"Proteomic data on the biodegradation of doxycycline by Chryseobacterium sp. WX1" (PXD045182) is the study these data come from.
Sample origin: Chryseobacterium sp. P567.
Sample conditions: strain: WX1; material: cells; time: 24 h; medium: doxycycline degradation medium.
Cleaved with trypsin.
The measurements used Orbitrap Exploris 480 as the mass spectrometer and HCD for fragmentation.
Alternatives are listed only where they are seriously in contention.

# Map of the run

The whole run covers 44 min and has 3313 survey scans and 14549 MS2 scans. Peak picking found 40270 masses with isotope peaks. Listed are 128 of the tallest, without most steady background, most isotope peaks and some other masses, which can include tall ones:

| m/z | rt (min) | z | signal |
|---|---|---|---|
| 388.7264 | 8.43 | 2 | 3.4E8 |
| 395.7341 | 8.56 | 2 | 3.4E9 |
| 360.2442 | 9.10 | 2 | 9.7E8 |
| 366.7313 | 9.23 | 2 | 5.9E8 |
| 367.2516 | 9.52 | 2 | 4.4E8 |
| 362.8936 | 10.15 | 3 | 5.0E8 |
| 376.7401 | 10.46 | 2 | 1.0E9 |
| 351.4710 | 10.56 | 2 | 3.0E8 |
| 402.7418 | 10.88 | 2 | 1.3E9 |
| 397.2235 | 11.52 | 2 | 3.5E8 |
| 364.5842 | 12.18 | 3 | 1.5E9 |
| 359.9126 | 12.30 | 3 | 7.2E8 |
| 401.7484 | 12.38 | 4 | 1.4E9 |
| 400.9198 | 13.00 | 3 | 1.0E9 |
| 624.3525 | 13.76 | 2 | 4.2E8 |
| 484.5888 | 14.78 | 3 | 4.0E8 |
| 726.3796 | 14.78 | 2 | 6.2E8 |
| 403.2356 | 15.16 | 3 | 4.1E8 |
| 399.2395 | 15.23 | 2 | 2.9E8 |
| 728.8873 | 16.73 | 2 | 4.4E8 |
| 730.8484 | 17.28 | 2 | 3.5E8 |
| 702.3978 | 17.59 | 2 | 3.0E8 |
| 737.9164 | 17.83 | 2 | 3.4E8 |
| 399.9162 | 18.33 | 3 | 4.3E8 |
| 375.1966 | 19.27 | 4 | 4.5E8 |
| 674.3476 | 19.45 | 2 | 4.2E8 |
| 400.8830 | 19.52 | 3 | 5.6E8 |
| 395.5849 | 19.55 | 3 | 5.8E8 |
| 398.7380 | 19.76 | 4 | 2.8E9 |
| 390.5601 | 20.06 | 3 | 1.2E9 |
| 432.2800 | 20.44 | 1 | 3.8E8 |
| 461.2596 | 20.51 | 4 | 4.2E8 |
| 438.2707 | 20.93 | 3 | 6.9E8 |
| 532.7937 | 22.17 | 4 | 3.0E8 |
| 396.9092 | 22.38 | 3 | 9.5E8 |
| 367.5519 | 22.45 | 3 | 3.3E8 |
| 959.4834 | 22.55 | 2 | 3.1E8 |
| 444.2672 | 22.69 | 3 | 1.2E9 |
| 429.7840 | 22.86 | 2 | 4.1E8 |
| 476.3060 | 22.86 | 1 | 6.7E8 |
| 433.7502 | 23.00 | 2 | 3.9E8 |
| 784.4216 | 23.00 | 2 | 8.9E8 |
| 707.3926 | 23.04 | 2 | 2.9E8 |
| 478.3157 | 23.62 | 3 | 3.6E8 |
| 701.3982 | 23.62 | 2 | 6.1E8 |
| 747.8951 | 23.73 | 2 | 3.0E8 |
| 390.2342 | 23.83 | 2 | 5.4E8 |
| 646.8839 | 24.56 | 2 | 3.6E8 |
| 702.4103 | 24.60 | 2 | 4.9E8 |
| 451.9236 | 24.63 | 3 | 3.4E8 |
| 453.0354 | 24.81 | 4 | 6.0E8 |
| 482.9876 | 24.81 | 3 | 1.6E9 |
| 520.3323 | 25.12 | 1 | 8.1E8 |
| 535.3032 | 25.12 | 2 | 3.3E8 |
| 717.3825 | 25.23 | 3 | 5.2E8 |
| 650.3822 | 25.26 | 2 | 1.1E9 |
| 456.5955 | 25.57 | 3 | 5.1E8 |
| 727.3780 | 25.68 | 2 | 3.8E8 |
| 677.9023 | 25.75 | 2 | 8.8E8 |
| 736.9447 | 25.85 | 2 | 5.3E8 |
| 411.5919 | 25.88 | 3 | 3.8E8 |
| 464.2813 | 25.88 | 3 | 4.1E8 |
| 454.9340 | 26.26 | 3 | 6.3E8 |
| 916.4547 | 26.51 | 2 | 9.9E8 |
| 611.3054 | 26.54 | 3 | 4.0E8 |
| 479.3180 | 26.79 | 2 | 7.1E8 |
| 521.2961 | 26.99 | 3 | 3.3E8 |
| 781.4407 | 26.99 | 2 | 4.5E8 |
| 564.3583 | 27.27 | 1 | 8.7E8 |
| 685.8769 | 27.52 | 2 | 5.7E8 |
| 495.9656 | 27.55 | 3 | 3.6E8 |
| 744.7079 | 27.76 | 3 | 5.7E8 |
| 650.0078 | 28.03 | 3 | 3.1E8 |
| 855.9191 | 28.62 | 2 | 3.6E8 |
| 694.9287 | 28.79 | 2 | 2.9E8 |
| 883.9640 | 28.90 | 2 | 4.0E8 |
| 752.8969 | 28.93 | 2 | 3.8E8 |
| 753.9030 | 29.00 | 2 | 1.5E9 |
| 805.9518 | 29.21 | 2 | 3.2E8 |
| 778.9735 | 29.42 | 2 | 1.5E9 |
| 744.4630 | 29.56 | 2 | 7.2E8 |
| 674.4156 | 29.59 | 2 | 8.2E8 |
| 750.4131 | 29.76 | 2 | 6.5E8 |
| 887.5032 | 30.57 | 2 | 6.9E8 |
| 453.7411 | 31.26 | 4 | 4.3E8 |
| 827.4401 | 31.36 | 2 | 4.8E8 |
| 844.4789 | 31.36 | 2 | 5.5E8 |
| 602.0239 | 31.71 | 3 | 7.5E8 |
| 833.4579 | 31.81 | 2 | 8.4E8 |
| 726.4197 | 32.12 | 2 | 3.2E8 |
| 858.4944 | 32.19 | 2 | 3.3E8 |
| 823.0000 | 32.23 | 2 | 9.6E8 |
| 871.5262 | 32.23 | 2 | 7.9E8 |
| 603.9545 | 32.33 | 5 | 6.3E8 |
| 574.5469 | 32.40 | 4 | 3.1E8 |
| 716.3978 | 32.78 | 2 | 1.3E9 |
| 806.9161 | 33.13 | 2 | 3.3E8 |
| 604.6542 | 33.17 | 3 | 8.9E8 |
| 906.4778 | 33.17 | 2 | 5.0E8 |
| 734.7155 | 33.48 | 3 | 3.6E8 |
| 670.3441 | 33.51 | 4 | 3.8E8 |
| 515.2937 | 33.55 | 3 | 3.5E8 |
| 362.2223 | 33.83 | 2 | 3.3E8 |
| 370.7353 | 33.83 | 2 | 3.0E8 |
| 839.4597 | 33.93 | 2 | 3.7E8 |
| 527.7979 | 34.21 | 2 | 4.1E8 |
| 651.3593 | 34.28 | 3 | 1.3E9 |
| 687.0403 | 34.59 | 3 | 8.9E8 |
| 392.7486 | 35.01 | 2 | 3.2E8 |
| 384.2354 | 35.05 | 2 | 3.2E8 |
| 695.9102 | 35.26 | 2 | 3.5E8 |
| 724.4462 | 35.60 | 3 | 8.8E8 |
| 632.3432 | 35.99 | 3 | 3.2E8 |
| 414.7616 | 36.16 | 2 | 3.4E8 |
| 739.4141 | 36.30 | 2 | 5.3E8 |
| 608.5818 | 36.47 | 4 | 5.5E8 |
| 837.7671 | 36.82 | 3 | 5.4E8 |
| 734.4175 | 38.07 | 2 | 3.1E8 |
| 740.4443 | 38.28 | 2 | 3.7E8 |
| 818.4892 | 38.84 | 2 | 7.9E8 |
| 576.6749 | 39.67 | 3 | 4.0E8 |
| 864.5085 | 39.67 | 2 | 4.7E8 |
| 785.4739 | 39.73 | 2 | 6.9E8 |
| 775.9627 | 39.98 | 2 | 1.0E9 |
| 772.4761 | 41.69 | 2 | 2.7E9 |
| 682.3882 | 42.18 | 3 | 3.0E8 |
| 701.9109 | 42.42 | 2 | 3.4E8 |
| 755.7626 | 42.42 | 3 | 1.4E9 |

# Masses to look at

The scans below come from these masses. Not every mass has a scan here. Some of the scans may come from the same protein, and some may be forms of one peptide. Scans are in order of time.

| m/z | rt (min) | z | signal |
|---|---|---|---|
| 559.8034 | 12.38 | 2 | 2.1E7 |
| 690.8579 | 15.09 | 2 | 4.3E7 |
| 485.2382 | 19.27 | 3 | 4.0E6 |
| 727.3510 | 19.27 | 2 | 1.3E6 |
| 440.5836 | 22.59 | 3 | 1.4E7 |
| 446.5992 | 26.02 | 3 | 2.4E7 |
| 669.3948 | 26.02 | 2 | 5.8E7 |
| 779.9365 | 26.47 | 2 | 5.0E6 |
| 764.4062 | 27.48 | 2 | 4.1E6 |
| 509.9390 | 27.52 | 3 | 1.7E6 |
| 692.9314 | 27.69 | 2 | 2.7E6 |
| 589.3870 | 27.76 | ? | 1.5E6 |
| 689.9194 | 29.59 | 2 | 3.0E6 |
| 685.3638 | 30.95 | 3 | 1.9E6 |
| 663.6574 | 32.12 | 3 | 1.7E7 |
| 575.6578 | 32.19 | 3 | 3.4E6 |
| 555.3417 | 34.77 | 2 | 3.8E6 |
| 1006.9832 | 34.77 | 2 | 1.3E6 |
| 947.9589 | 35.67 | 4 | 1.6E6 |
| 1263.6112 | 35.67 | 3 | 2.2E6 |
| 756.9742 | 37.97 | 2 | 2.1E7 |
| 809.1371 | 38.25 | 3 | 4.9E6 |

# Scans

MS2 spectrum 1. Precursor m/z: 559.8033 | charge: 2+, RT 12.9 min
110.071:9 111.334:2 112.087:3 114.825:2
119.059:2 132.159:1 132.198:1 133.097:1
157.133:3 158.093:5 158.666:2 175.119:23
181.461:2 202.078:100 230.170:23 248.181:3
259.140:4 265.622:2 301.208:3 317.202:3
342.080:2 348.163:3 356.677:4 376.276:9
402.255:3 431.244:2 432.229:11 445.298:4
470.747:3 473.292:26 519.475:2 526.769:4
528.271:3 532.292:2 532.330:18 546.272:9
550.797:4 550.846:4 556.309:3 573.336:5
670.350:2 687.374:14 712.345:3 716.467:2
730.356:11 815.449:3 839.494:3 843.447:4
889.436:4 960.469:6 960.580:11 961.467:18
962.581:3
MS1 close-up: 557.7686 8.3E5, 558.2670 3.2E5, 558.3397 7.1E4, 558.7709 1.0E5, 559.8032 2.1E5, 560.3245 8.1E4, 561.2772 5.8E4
Candidates, best first:
* (tmt)-SDNPSITR: 0.98
Annotation:
230.17	intact tag
175.12	y1
687.37	y6
432.23	b2
730.36	b5
546.27	b3
573.34	y5
158.09	y1-NH3
550.80	prec-H2O++
843.45	b6
259.14	y2-NH3
815.45	a6
712.35	b5-H2O
556.31	y5-NH3
317.20	b1
112.09	immonium R-NH3
670.35	y6-NH3

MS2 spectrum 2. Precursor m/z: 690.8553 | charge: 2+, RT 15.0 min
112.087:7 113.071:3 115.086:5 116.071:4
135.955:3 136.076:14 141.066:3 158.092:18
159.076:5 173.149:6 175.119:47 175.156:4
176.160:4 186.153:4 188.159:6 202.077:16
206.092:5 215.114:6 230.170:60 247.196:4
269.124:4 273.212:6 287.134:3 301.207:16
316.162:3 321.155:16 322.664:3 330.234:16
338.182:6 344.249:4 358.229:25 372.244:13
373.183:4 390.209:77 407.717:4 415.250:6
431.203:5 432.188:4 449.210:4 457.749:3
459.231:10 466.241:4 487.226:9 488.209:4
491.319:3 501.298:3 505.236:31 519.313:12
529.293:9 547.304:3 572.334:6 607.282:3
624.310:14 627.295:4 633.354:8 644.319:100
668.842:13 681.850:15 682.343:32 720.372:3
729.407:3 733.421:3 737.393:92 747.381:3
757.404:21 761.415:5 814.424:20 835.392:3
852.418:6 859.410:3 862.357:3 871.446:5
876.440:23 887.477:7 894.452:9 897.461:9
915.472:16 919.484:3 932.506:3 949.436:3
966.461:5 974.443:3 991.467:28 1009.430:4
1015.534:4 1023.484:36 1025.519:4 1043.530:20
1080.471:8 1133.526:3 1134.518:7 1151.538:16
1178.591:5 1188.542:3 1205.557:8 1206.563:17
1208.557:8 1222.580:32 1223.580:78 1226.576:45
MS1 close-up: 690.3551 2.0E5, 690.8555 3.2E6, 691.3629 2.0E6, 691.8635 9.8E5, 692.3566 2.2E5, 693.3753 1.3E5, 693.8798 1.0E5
Candidates, best first:
* (tmt)-QGNDIGTQYR: 0.99
Annotation:
644.32	b4
737.39	y6
230.17	intact tag
175.12	y1
1023.48	y9
682.34	prec-NH3++
358.23	b1
757.40	b5
1043.53	b8
814.42	b6
158.09	y1-NH3
321.16	y2-NH3
330.23	a1
915.47	b7
681.85	prec-H2O++
136.08	immonium Y
624.31	y5
897.46	b7-H2O
529.29	b3
887.48	a7
112.09	immonium R-NH3
338.18	y2
852.42	y7
415.25	b2
966.46	y8
159.08	int. GT
627.30	b4-NH3
269.12	int. GTQ-H2O
1015.53	a8
449.21	y3-NH3
1025.52	b8-H2O
466.24	y3
729.41	a5
607.28	y5-NH3
287.13	int. GTQ
949.44	y8-NH3
720.37	y6-NH3
141.07	int. GT-H2O
835.39	y7-NH3
501.30	a3

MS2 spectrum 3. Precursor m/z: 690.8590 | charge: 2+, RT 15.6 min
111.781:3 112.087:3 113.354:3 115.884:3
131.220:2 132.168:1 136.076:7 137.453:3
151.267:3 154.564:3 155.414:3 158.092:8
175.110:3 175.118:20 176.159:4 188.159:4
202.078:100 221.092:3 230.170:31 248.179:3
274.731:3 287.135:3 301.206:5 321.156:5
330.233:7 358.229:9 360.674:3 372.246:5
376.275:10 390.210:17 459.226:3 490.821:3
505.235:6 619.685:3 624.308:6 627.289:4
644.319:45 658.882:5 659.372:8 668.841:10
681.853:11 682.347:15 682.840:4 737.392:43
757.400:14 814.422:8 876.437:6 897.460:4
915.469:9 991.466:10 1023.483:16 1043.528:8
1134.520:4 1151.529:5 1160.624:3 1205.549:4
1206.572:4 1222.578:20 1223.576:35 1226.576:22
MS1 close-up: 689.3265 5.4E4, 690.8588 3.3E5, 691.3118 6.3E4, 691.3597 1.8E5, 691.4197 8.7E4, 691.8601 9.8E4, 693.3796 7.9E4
Same precursor as scan 2. Shared peaks include that scan's b5, b6, b7, b8, y1, y5, y6 and y9.
Candidates, best first:
* (tmt)-QGNDIGTQYR: 0.99
Annotation:
644.32	b4
737.39	y6
230.17	intact tag
175.12	y1
1023.48	y9
682.35	prec-NH3++
757.40	b5
681.85	prec-H2O++
358.23	b1
915.47	b7
1043.53	b8
158.09	y1-NH3
814.42	b6
136.08	immonium Y
330.23	a1
624.31	y5
321.16	y2-NH3
897.46	b7-H2O
627.29	b4-NH3
287.14	int. GTQ
112.09	immonium R-NH3

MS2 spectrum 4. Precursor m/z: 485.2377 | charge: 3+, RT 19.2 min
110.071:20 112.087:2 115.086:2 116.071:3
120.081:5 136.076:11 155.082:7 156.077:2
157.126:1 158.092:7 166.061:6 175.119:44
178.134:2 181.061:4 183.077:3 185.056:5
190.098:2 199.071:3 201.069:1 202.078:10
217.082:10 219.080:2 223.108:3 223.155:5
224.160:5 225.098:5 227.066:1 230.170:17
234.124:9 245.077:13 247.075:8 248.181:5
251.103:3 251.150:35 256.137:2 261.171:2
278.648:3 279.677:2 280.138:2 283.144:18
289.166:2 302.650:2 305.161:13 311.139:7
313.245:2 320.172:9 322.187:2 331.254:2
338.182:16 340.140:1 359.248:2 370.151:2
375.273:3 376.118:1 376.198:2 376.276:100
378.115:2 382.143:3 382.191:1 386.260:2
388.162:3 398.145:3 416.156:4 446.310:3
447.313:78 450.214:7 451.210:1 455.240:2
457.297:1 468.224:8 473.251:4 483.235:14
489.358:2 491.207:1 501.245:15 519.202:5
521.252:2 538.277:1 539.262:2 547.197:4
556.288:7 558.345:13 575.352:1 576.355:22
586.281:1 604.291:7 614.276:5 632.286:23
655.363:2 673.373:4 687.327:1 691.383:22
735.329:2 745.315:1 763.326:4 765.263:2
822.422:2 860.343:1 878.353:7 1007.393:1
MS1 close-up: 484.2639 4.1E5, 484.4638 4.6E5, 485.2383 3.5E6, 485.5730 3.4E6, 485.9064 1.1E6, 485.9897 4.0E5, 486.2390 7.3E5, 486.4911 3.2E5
Candidates, best first:
* LHSYMMDEAK(tmt): 0.99
Annotation:
376.28	y1
447.31	y2
251.15	b2
632.29	b5
576.36	y3
691.38	y4
110.07	immonium H
230.17	intact tag
338.18	b3
501.25	b4
483.24	b4-H2O
245.08	int. DE
558.35	y3-H2O
136.08	immonium Y
217.08	int. DE-CO
320.17	b3-H2O
247.08	int. MD
878.35	b7
604.29	a5
614.28	b5-H2O
225.10	int. HS
224.16	y2++
519.20	int. HSYM
223.16	a2
763.33	b6
673.37	y4-H2O
473.25	a4
251.10	int. SY
382.14	int. SYM
388.16	int. HSY
223.11	int. SY-CO
378.12	int. MMD
219.08	int. MD-CO
370.15	int. HSY-H2O
735.33	a6
359.25	y1-NH3
822.42	y5
279.68	y3-H2O++
1007.39	b8
227.07	int. DE-H2O
376.12	int. MDE
745.32	b6-H2O
860.34	b7-H2O

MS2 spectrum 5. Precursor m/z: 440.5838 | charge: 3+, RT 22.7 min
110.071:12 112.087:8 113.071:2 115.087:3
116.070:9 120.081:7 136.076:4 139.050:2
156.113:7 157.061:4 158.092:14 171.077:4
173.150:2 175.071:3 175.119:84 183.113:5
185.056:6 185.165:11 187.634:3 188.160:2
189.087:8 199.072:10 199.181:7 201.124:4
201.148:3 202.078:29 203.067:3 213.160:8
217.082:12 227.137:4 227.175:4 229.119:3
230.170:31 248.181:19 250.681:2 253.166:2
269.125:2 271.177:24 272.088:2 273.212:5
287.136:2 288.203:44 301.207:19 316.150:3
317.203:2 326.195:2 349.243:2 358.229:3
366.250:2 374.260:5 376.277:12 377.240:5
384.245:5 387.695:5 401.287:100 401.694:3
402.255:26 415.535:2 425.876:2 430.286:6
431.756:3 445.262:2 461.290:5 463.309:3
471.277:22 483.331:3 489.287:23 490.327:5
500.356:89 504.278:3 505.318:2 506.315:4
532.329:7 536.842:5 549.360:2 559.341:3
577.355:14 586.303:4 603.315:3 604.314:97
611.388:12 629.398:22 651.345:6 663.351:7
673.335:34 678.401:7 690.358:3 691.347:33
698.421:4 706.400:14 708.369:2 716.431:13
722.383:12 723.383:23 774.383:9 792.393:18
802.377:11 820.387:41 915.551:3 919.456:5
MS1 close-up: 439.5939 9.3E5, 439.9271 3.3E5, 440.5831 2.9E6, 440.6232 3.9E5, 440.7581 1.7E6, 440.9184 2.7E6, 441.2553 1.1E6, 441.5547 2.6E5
Candidates, best first:
* (tmt)-ATSDSEVILR: 0.99
Annotation:
401.29	y3
604.31	b4
500.36	y4
175.12	y1
288.20	y2
820.39	b6
673.34	b5-H2O
691.35	b5
230.17	intact tag
402.26	b2
271.18	y2-NH3
489.29	b3
471.28	b3-H2O
629.40	y5
301.21	b1
792.39	a6
158.09	y1-NH3
716.43	y6
611.39	y5-H2O
217.08	int. SE
802.38	b6-H2O
185.17	int. VI-CO
199.07	int. SE-H2O
189.09	int. TS
213.16	int. VI
112.09	immonium R-NH3
663.35	a5
199.18	int. IL-CO
185.06	int. SD-H2O
273.21	a1
374.26	a2
461.29	a3
919.46	b7
384.25	b2-H2O
201.12	int. EV-CO
227.18	int. IL
171.08	int. TS-H2O
586.30	b4-H2O
698.42	y6-H2O
201.15	y3++
175.07	int. SD-CO
483.33	y4-NH3
203.07	int. SD
229.12	int. EV
316.15	int. SEV
250.68	y4++

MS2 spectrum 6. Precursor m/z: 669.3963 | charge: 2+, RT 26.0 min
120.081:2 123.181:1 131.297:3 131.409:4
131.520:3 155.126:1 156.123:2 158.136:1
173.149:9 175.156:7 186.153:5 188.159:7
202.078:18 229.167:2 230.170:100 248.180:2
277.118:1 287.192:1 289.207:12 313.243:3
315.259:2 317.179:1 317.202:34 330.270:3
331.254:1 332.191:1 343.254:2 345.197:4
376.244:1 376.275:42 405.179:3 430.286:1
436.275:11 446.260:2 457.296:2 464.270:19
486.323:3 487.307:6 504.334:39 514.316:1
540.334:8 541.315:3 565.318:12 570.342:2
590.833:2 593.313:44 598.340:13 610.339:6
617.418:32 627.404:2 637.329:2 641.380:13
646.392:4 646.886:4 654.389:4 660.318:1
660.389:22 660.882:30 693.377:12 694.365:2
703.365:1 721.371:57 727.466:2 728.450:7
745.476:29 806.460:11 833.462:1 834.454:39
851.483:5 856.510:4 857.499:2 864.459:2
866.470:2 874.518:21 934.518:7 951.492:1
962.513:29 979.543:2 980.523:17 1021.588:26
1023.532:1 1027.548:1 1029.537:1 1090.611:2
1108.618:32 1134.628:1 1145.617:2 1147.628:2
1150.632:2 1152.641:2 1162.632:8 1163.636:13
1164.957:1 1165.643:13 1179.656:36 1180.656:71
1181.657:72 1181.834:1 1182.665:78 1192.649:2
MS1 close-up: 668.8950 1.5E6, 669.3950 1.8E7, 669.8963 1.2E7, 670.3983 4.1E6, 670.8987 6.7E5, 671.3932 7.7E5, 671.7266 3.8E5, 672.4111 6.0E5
Candidates, best first:
* (tmt)-SFEQLQK(tmt): 0.95
Annotation:
230.17	intact tag
721.37	b4
593.31	b3
376.28	y1
504.33	y2
834.45	b5
317.20	b1
617.42	y3
660.88	prec-NH3++
962.51	b6
745.48	y4
1021.59	y6
660.39	prec-H2O++
874.52	y5
464.27	b2
565.32	a3
693.38	a4
289.21	a1
806.46	a5
436.28	a2
728.45	y4-NH3
934.52	a6
487.31	y2-NH3
856.51	y5-H2O
486.32	y2-H2O
405.18	int. FEQ
727.47	y4-H2O
120.08	immonium F
446.26	b2-H2O
857.50	y5-NH3
703.37	b4-H2O
277.12	int. FE

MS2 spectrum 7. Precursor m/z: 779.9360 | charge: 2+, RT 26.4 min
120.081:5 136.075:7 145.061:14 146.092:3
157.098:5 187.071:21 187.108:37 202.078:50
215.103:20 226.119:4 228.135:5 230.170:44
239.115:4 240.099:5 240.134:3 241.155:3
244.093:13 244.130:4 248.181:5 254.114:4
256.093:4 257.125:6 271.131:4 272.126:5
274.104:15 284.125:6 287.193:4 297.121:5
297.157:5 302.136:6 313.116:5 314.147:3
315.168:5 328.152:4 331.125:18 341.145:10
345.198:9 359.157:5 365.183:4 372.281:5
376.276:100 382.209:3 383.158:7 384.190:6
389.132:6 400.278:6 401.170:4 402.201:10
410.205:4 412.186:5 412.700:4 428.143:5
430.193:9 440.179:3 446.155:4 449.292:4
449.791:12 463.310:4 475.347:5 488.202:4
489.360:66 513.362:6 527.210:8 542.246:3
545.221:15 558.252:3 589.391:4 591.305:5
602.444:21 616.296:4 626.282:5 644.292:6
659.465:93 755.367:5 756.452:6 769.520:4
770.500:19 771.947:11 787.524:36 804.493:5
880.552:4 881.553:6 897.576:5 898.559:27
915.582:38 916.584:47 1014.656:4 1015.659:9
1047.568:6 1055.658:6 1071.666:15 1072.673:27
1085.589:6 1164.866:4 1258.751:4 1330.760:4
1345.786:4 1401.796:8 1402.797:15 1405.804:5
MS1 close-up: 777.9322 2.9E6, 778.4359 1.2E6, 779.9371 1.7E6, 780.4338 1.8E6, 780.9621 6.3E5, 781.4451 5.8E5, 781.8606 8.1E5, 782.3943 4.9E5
Candidates, best first:
* DVSGEGVQQGLLK(tmt): 0.99
Annotation:
376.28	y1
659.47	y4
489.36	y2
230.17	intact tag
915.58	y6
187.11	a2
787.52	y5
898.56	y6-NH3
602.44	y3
187.07	int. GE
215.10	b2
770.50	y5-NH3
331.13	int. SGEG
545.22	b6
274.10	int. SGE
1071.67	y8
145.06	int. SG
244.09	int. GEG
341.15	b4-H2O
527.21	b6-H2O
257.13	int. QQ
284.13	b3-H2O
644.29	b7
302.14	b3
626.28	b7-H2O
228.14	int. VQ
157.10	int. GV
359.16	b4
488.20	b5
1014.66	y7
244.13	int. VSG
226.12	int. VSG-H2O
616.30	a7
256.09	int. SGE-H2O
314.15	int. QQG

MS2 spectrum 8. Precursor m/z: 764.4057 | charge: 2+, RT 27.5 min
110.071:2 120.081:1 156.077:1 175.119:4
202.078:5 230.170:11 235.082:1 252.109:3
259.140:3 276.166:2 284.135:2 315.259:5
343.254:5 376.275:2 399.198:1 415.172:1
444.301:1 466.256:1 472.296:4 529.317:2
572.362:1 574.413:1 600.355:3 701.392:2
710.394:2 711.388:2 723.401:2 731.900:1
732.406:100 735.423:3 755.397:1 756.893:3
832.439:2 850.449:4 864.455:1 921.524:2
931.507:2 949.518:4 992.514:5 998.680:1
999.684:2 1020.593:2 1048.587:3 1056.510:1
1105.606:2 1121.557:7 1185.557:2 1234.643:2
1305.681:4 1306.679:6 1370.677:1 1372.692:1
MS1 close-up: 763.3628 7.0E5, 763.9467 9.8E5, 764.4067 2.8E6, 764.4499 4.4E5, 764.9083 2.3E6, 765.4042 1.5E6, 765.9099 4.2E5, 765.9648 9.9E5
Candidates, best first:
* (tmt)-IEGAYSVVGM(ox)TR: 0.99
Annotation:
732.41	prec-CH4SO++
230.17	intact tag
1121.56	y11-CH4SO
343.25	b1
992.51	y10-CH4SO
315.26	a1
472.30	b2
175.12	y1
949.52	b7
850.45	b6
1048.59	b8
259.14	y2-NH3
600.36	b4
1020.59	a8
1234.64	b10-H2O
1105.61	b9
276.17	y2
931.51	b7-H2O
832.44	b6-H2O
921.52	a7
529.32	b3
701.39	y7-CH4SO
1185.56	y11
444.30	a2
864.46	y8-CH4SO
572.36	a4
755.40	prec-H2O++
1056.51	y10

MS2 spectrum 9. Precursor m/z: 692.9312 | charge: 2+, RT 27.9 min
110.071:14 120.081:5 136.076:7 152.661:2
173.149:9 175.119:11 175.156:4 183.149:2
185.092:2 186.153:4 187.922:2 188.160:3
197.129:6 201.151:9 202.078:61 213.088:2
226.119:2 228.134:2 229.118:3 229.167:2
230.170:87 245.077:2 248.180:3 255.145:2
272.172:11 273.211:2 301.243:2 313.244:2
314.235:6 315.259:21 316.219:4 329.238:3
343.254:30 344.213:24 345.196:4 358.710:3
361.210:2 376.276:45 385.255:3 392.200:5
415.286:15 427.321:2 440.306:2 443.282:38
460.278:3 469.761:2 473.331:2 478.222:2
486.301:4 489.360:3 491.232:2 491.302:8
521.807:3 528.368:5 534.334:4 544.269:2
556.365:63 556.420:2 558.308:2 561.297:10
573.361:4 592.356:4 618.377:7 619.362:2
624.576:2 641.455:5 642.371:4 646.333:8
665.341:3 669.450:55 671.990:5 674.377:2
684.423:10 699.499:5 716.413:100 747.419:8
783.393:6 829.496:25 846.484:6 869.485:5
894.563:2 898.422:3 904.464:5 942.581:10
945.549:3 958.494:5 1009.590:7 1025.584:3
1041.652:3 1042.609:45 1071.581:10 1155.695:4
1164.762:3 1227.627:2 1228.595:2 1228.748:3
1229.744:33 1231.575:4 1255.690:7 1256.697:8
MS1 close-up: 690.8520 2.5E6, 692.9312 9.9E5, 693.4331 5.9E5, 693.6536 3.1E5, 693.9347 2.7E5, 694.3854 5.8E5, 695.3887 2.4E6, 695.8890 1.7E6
Candidates, best first:
* (tmt)-NVIIPQDK(tmt): 0.99
Annotation:
716.41	y4
230.17	intact tag
556.37	b3
669.45	b4
376.28	y1
443.28	b2
829.50	y5
344.21	b1
415.29	a2
942.58	y6
684.42	prec-NH3++
491.30	y2
1009.59	b7
641.46	a4
528.37	a3
316.22	a1
1041.65	y7
358.71	y4++
894.56	b6
226.12	int. PQ
619.36	y3

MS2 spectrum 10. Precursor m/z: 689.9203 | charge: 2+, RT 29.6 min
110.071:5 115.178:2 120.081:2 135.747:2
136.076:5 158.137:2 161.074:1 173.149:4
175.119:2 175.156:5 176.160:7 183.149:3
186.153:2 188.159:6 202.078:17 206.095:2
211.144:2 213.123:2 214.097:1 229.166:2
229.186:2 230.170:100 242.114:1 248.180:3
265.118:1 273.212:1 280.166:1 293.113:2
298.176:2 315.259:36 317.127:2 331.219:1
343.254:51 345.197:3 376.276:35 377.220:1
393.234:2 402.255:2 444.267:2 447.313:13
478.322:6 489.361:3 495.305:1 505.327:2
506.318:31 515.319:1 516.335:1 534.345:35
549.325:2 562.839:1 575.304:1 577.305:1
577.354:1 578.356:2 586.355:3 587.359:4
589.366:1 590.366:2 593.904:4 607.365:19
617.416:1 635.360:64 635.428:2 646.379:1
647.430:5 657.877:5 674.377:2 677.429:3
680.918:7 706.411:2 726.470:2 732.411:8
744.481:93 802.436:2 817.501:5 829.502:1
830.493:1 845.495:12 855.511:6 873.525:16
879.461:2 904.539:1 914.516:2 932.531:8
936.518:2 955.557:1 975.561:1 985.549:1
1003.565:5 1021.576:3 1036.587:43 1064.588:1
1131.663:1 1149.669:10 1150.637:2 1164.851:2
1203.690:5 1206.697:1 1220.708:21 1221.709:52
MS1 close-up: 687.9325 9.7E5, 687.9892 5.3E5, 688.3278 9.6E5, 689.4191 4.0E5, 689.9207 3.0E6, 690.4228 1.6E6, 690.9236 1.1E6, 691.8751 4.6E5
Candidates, best first:
* (tmt)-IYEPISAK(tmt): 0.95
Annotation:
230.17	intact tag
744.48	y5
635.36	b3
343.25	b1
1036.59	y7
315.26	a1
534.35	y3
376.28	y1
506.32	b2
607.37	a3
873.53	y6
447.31	y2
845.50	b5
732.41	b4
932.53	b6
680.92	prec-H2O++
855.51	y6-H2O
478.32	a2
647.43	y4
1003.57	b7
817.50	a5
136.08	immonium Y
183.15	int. PI-CO
298.18	int. PIS
726.47	y5-H2O
211.14	int. PI
293.11	int. YE
914.52	b6-H2O
985.55	b7-H2O
265.12	int. YE-CO
516.34	y3-H2O
280.17	int. PIS-H2O
904.54	a6

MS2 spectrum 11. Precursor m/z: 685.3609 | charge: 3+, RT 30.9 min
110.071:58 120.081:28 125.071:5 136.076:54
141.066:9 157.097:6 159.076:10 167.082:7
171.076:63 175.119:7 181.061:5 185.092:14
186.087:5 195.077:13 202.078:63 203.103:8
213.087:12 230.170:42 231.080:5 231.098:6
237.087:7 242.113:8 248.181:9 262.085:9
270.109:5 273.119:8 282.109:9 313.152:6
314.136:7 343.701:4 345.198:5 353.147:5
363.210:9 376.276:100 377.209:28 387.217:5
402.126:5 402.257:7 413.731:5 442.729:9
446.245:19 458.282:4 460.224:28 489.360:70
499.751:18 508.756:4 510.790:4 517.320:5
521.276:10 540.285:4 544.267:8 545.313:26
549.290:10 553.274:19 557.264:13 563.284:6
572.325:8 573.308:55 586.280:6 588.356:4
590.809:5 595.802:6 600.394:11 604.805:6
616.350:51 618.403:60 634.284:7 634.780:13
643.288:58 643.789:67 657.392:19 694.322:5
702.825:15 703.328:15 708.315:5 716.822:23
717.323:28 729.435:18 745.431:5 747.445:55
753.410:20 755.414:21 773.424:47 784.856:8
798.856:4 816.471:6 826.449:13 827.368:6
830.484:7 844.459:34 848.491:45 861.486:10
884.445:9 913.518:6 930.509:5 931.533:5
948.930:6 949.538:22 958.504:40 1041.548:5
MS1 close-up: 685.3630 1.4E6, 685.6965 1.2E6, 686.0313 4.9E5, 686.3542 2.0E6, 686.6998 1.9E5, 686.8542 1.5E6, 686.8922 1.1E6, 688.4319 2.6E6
Candidates, best first:
* (tmt)-DDLISANM(ox)TTEELK(tmt): 0.99
Annotation:
376.28	y1
489.36	y2
618.40	y3
747.45	y4
573.31	b3
773.42	b5
848.49	y5
230.17	intact tag
958.50	b7
844.46	b6
460.22	b2
545.31	a3
949.54	y6
755.41	b5-H2O
729.44	y4-H2O
826.45	b6-H2O
600.39	y3-H2O
273.12	int. SAN
830.48	y5-H2O
816.47	a6
745.43	a5
931.53	y6-H2O
345.20	b1
930.51	a7

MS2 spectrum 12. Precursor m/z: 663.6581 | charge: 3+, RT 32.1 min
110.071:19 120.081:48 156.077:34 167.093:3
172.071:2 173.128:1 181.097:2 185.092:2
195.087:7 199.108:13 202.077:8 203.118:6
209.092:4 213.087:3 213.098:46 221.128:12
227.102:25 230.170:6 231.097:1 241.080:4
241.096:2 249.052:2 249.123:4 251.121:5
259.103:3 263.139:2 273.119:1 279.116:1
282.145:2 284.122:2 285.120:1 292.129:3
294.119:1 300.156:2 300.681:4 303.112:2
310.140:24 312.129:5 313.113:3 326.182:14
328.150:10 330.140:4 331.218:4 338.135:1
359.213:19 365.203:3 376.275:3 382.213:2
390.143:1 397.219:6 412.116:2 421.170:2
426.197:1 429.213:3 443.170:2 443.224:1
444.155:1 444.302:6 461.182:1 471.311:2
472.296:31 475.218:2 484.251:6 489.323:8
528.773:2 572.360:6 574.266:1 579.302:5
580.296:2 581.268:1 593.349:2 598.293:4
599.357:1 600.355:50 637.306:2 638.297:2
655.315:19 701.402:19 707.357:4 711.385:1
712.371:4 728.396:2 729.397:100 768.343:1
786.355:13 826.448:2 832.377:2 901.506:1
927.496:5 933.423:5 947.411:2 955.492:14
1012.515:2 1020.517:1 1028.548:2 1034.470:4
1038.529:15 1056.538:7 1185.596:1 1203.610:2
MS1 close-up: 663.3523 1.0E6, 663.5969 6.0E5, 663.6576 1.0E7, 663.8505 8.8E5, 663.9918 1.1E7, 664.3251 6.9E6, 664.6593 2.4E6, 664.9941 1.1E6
Candidates, best first:
* (tmt)-EIQEPETFMGNSAIGH: 0.99
Annotation:
729.40	b4
600.36	b3
120.08	immonium F
213.10	y2
156.08	y1
472.30	b2
227.10	int. EP
310.14	int. PET-H2O
701.40	a4
359.21	b1
655.32	y7
110.07	immonium H
1038.53	b7-H2O
955.49	b6
326.18	y3
199.11	int. EP-CO
786.36	y8
221.13	int. TF-CO
328.15	int. PET
195.09	y2-H2O
1056.54	b7
397.22	y4
230.17	intact tag
444.30	a2
572.36	a3
484.25	y5
933.42	y9
251.12	int. FM-CO
927.50	a6
712.37	b4-NH3
1034.47	y10
249.12	int. TF
330.14	int. GNSA
598.29	y6
331.22	a1
209.09	int. EP-H2O
213.09	int. ET-H2O
259.10	int. GNS
826.45	b5
637.31	y7-H2O
1203.61	b8
172.07	int. GN
303.11	int. MGN
1028.55	a7
475.22	int. PETF
231.10	int. ET
768.34	y8-H2O
279.12	int. FM
1185.60	b8-H2O
711.39	b4-H2O
581.27	y6-NH3
390.14	int. MGNS
273.12	int. NSA

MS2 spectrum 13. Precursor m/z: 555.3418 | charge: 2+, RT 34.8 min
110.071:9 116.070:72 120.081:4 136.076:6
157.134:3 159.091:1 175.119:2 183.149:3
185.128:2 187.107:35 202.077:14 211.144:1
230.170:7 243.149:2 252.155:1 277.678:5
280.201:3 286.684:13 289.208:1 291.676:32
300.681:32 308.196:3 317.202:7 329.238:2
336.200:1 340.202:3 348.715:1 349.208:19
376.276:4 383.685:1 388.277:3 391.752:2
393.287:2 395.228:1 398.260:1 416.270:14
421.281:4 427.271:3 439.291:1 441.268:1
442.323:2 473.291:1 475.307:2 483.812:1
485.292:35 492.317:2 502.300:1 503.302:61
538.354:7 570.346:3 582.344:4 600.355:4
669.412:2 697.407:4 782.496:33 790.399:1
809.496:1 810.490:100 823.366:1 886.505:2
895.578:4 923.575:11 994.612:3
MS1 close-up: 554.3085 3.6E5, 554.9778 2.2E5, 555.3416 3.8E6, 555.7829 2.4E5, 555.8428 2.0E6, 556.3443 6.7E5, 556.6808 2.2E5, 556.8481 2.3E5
Candidates, best first:
* (tmt)-SVSPPIIAP: 0.99
Annotation:
810.49	b6
116.07	y1
503.30	b3
485.29	b3-H2O
187.11	y2
782.50	a6
416.27	b2
923.58	b7
230.17	intact tag
317.20	b1
600.36	b4
582.34	b4-H2O
421.28	int. PPII
697.41	b5
895.58	a7
308.20	int. PPI
388.28	a2
157.13	int. IA-CO
994.61	b8
183.15	int. PI-CO
475.31	a3
185.13	int. IA
492.32	int. PPIIA
669.41	a5
211.14	int. PI
289.21	a1
398.26	b2-H2O
395.23	int. SPPI

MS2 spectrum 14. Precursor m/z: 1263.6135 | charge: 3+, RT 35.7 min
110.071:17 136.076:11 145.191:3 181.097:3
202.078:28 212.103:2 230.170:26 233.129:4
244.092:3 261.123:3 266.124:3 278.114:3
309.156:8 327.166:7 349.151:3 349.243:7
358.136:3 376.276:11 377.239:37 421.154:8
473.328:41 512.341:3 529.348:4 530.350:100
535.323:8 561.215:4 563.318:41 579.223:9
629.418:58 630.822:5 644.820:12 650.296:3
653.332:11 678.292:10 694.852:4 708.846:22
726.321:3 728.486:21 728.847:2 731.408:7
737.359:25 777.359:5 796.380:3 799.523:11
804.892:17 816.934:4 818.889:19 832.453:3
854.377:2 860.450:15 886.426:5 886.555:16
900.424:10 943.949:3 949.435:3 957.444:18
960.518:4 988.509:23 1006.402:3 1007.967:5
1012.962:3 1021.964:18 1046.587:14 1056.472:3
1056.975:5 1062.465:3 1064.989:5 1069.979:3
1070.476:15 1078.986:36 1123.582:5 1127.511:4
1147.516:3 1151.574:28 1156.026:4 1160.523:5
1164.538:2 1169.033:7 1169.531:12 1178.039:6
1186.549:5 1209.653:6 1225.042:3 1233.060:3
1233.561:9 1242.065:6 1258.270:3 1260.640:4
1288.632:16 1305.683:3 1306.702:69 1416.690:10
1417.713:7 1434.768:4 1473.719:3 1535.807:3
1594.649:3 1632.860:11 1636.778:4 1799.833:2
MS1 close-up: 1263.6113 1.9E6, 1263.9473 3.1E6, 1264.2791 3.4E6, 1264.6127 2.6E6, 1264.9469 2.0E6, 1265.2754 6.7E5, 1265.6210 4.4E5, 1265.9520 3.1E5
Candidates, best first:
* (tmt)-FWPAEQYHQGYYNENPTQPYC(cam)SAVVGPK(tmt): 0.99
Annotation:
530.35	y3
1306.70	y10
629.42	y4
563.32	b2
473.33	y2
377.24	b1
1078.99	b15++
1151.57	b7
230.17	intact tag
737.36	b10++
988.51	b6
708.85	b9++
728.49	y5
818.89	b11++
1021.96	b14++
957.44	b13++
110.07	immonium H
1288.63	b8
886.56	y7
860.45	b5
1070.48	b15-NH3++
1046.59	y8
1169.53	b17-NH3++
644.82	b8++
799.52	y6
376.28	y1
1632.86	y13
136.08	immonium Y
1416.69	b9
900.42	b12++
678.29	int. PYC(cam)SAV
579.22	int. PYC(cam)SA
1233.56	b18-NH3++
421.15	int. PYC(cam)
535.32	a2
309.16	int. PTQ-H2O
349.24	a1
327.17	int. PTQ
1169.03	b17-H2O++
731.41	b4
1242.07	b18++
1209.65	y9
1178.04	b17++
1123.58	a7
1127.51	b16++
1260.64	a8
1434.77	y11
960.52	a6
233.13	int. PY-CO
1636.78	b11
816.93	y13++
1069.98	b15-H2O++
278.11	int. YN
244.09	int. NE
1233.06	b18-H2O++
266.12	int. HQ
1473.72	b10
726.32	int. PAEQYH
1535.81	y12
349.15	int. QGY
261.12	int. PY
512.34	y3-H2O
1012.96	b14-H2O++
832.45	a5
358.14	int. NEN
212.10	int. NP
1799.83	b12
728.85	b10-NH3++

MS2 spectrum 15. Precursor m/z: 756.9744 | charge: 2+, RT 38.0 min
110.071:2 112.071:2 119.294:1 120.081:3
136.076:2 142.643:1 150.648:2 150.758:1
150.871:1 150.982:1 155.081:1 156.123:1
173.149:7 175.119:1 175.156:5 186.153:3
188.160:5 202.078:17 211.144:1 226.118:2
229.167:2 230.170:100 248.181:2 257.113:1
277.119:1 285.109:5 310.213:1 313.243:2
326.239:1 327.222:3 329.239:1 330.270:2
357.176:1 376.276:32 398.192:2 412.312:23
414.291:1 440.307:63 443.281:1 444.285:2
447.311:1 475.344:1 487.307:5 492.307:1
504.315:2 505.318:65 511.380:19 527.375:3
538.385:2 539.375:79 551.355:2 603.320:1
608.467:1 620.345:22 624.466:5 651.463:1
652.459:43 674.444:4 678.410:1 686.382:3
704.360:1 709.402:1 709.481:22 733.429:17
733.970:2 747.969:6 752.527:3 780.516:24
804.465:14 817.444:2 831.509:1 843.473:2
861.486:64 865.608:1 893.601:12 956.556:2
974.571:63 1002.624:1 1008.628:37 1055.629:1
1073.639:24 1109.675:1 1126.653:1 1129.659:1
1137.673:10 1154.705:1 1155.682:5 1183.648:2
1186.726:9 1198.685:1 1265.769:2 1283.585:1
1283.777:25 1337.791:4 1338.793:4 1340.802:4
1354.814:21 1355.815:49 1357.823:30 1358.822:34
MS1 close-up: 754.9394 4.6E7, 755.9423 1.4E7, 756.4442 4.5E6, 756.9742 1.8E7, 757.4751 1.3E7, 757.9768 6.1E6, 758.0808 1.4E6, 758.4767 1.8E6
Candidates, best first:
* (tmt)-PLVLGAIDEK(tmt): 0.99
Annotation:
230.17	intact tag
539.38	b3
505.32	y2
861.49	y6
440.31	b2
974.57	y7
652.46	b4
1008.63	b8
376.28	y1
1073.64	y8
780.52	b6
412.31	a2
709.48	b5
620.35	y3
511.38	a3
733.43	y4
804.47	y5
893.60	b7
1137.67	b9
1186.73	y9
747.97	prec-H2O++
487.31	y2-H2O
624.47	a4
752.53	a6
327.22	b1
956.56	y7-H2O
843.47	y6-H2O
865.61	a7
357.18	int. GAID
1109.68	a9
1055.63	y8-H2O
603.32	y3-NH3

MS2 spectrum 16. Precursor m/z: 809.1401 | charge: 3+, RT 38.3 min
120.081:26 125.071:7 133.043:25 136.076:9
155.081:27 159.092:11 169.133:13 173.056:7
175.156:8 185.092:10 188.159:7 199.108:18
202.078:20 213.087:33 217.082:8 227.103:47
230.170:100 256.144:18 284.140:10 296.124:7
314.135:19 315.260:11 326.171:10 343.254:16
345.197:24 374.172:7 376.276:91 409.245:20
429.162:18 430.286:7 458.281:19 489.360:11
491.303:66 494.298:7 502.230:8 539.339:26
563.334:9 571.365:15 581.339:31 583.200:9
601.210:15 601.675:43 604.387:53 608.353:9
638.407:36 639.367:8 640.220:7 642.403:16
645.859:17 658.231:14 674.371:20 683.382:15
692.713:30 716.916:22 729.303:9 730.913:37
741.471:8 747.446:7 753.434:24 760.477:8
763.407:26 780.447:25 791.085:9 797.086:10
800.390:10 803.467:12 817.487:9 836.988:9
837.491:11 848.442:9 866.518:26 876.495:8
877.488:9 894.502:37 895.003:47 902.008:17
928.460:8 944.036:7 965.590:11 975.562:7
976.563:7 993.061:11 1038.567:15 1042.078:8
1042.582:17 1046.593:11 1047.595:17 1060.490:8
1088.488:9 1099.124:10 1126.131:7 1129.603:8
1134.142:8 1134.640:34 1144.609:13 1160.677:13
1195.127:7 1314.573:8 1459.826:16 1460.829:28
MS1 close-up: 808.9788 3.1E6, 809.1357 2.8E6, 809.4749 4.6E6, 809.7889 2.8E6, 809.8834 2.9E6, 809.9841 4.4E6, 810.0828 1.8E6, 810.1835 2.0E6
Candidates, best first:
* (tmt)-ITNMK(tmt)DEGLVLDVYK(tmt): 0.95
Annotation:
230.17	intact tag
376.28	y1
895.00	b12++ isotope
730.91	b9++
894.50	b12++
638.41	y3
581.34	b6++
1460.83	b9
866.52	y5
539.34	y2
780.45	b10++
753.43	y4
674.37	b8++
1042.58	y14++ isotope
645.86	b7++
343.25	b1
803.47	prec-NH3+++
965.59	y6
315.26	a1
837.49	b11++ isotope
836.99	b11++
136.08	immonium Y
1042.08	y14++
944.04	b13++

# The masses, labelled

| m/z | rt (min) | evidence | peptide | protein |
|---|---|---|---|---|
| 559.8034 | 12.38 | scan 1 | (tmt)-SDNPSITR | clpX |
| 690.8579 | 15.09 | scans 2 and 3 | (tmt)-QGNDIGTQYR | msrA |
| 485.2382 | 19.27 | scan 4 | LHSYMMDEAK(tmt) | purF |
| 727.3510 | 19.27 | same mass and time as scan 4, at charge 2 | LHSYMMDEAK(tmt) | purF |
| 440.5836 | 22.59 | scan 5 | (tmt)-ATSDSEVILR | purF |
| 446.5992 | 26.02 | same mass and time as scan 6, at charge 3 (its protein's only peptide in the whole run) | (tmt)-SFEQLQK(tmt) | Tryptophanase (A0A411DPA8) (rests on one peptide) |
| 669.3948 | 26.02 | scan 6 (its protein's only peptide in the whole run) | (tmt)-SFEQLQK(tmt) | Tryptophanase (A0A411DPA8) (rests on one peptide) |
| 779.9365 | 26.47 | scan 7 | DVSGEGVQQGLLK(tmt) | clpX |
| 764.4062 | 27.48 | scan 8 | (tmt)-IEGAYSVVGM(ox)TR | purF |
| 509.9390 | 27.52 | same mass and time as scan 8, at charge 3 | (tmt)-IEGAYSVVGM(ox)TR | purF |
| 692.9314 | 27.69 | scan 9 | (tmt)-NVIIPQDK(tmt) | BON domain-containing protein (A0A411DTI2) |
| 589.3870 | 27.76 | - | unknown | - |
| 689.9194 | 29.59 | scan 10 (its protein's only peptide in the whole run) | (tmt)-IYEPISAK(tmt) | Radical SAM protein (A0A411DMZ2) (rests on one peptide) |
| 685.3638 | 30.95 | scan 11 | (tmt)-DDLISANM(ox)TTEELK(tmt) | purF |
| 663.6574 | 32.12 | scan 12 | (tmt)-EIQEPETFMGNSAIGH | a variant or close relative of purF |
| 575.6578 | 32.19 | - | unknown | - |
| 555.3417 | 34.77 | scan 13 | (tmt)-SVSPPIIAP | purF |
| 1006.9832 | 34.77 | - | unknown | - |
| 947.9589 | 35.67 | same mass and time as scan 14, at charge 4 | (tmt)-FWPAEQYHQGYYNENPTQPYC(cam)SAVVGPK(tmt) | msrA |
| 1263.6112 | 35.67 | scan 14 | (tmt)-FWPAEQYHQGYYNENPTQPYC(cam)SAVVGPK(tmt) | msrA |
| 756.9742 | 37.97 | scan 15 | (tmt)-PLVLGAIDEK(tmt) | purF |
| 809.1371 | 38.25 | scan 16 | (tmt)-ITNMK(tmt)DEGLVLDVYK(tmt) | purF |

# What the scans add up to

- Scans 1 and 7: 2 peptides of ATP-dependent Clp protease ATP-binding subunit ClpX (clpX, A0A411DSL8, Chryseobacterium indologenes). These scans cover residues 187-207 of its 395 residues.
- Scans 2, 3 and 14: 2 peptides of Peptide methionine sulfoxide reductase MsrA (msrA, A0A411DSG7, Chryseobacterium indologenes). These scans cover residues 90-99 and 140-167 of its 184 residues.
- Scans 4, 5, 8, 11, 12, 13, 15 and 16: 8 peptides of Amidophosphoribosyltransferase (purF, A0A411DMR0, Chryseobacterium indologenes) or of its close relatives.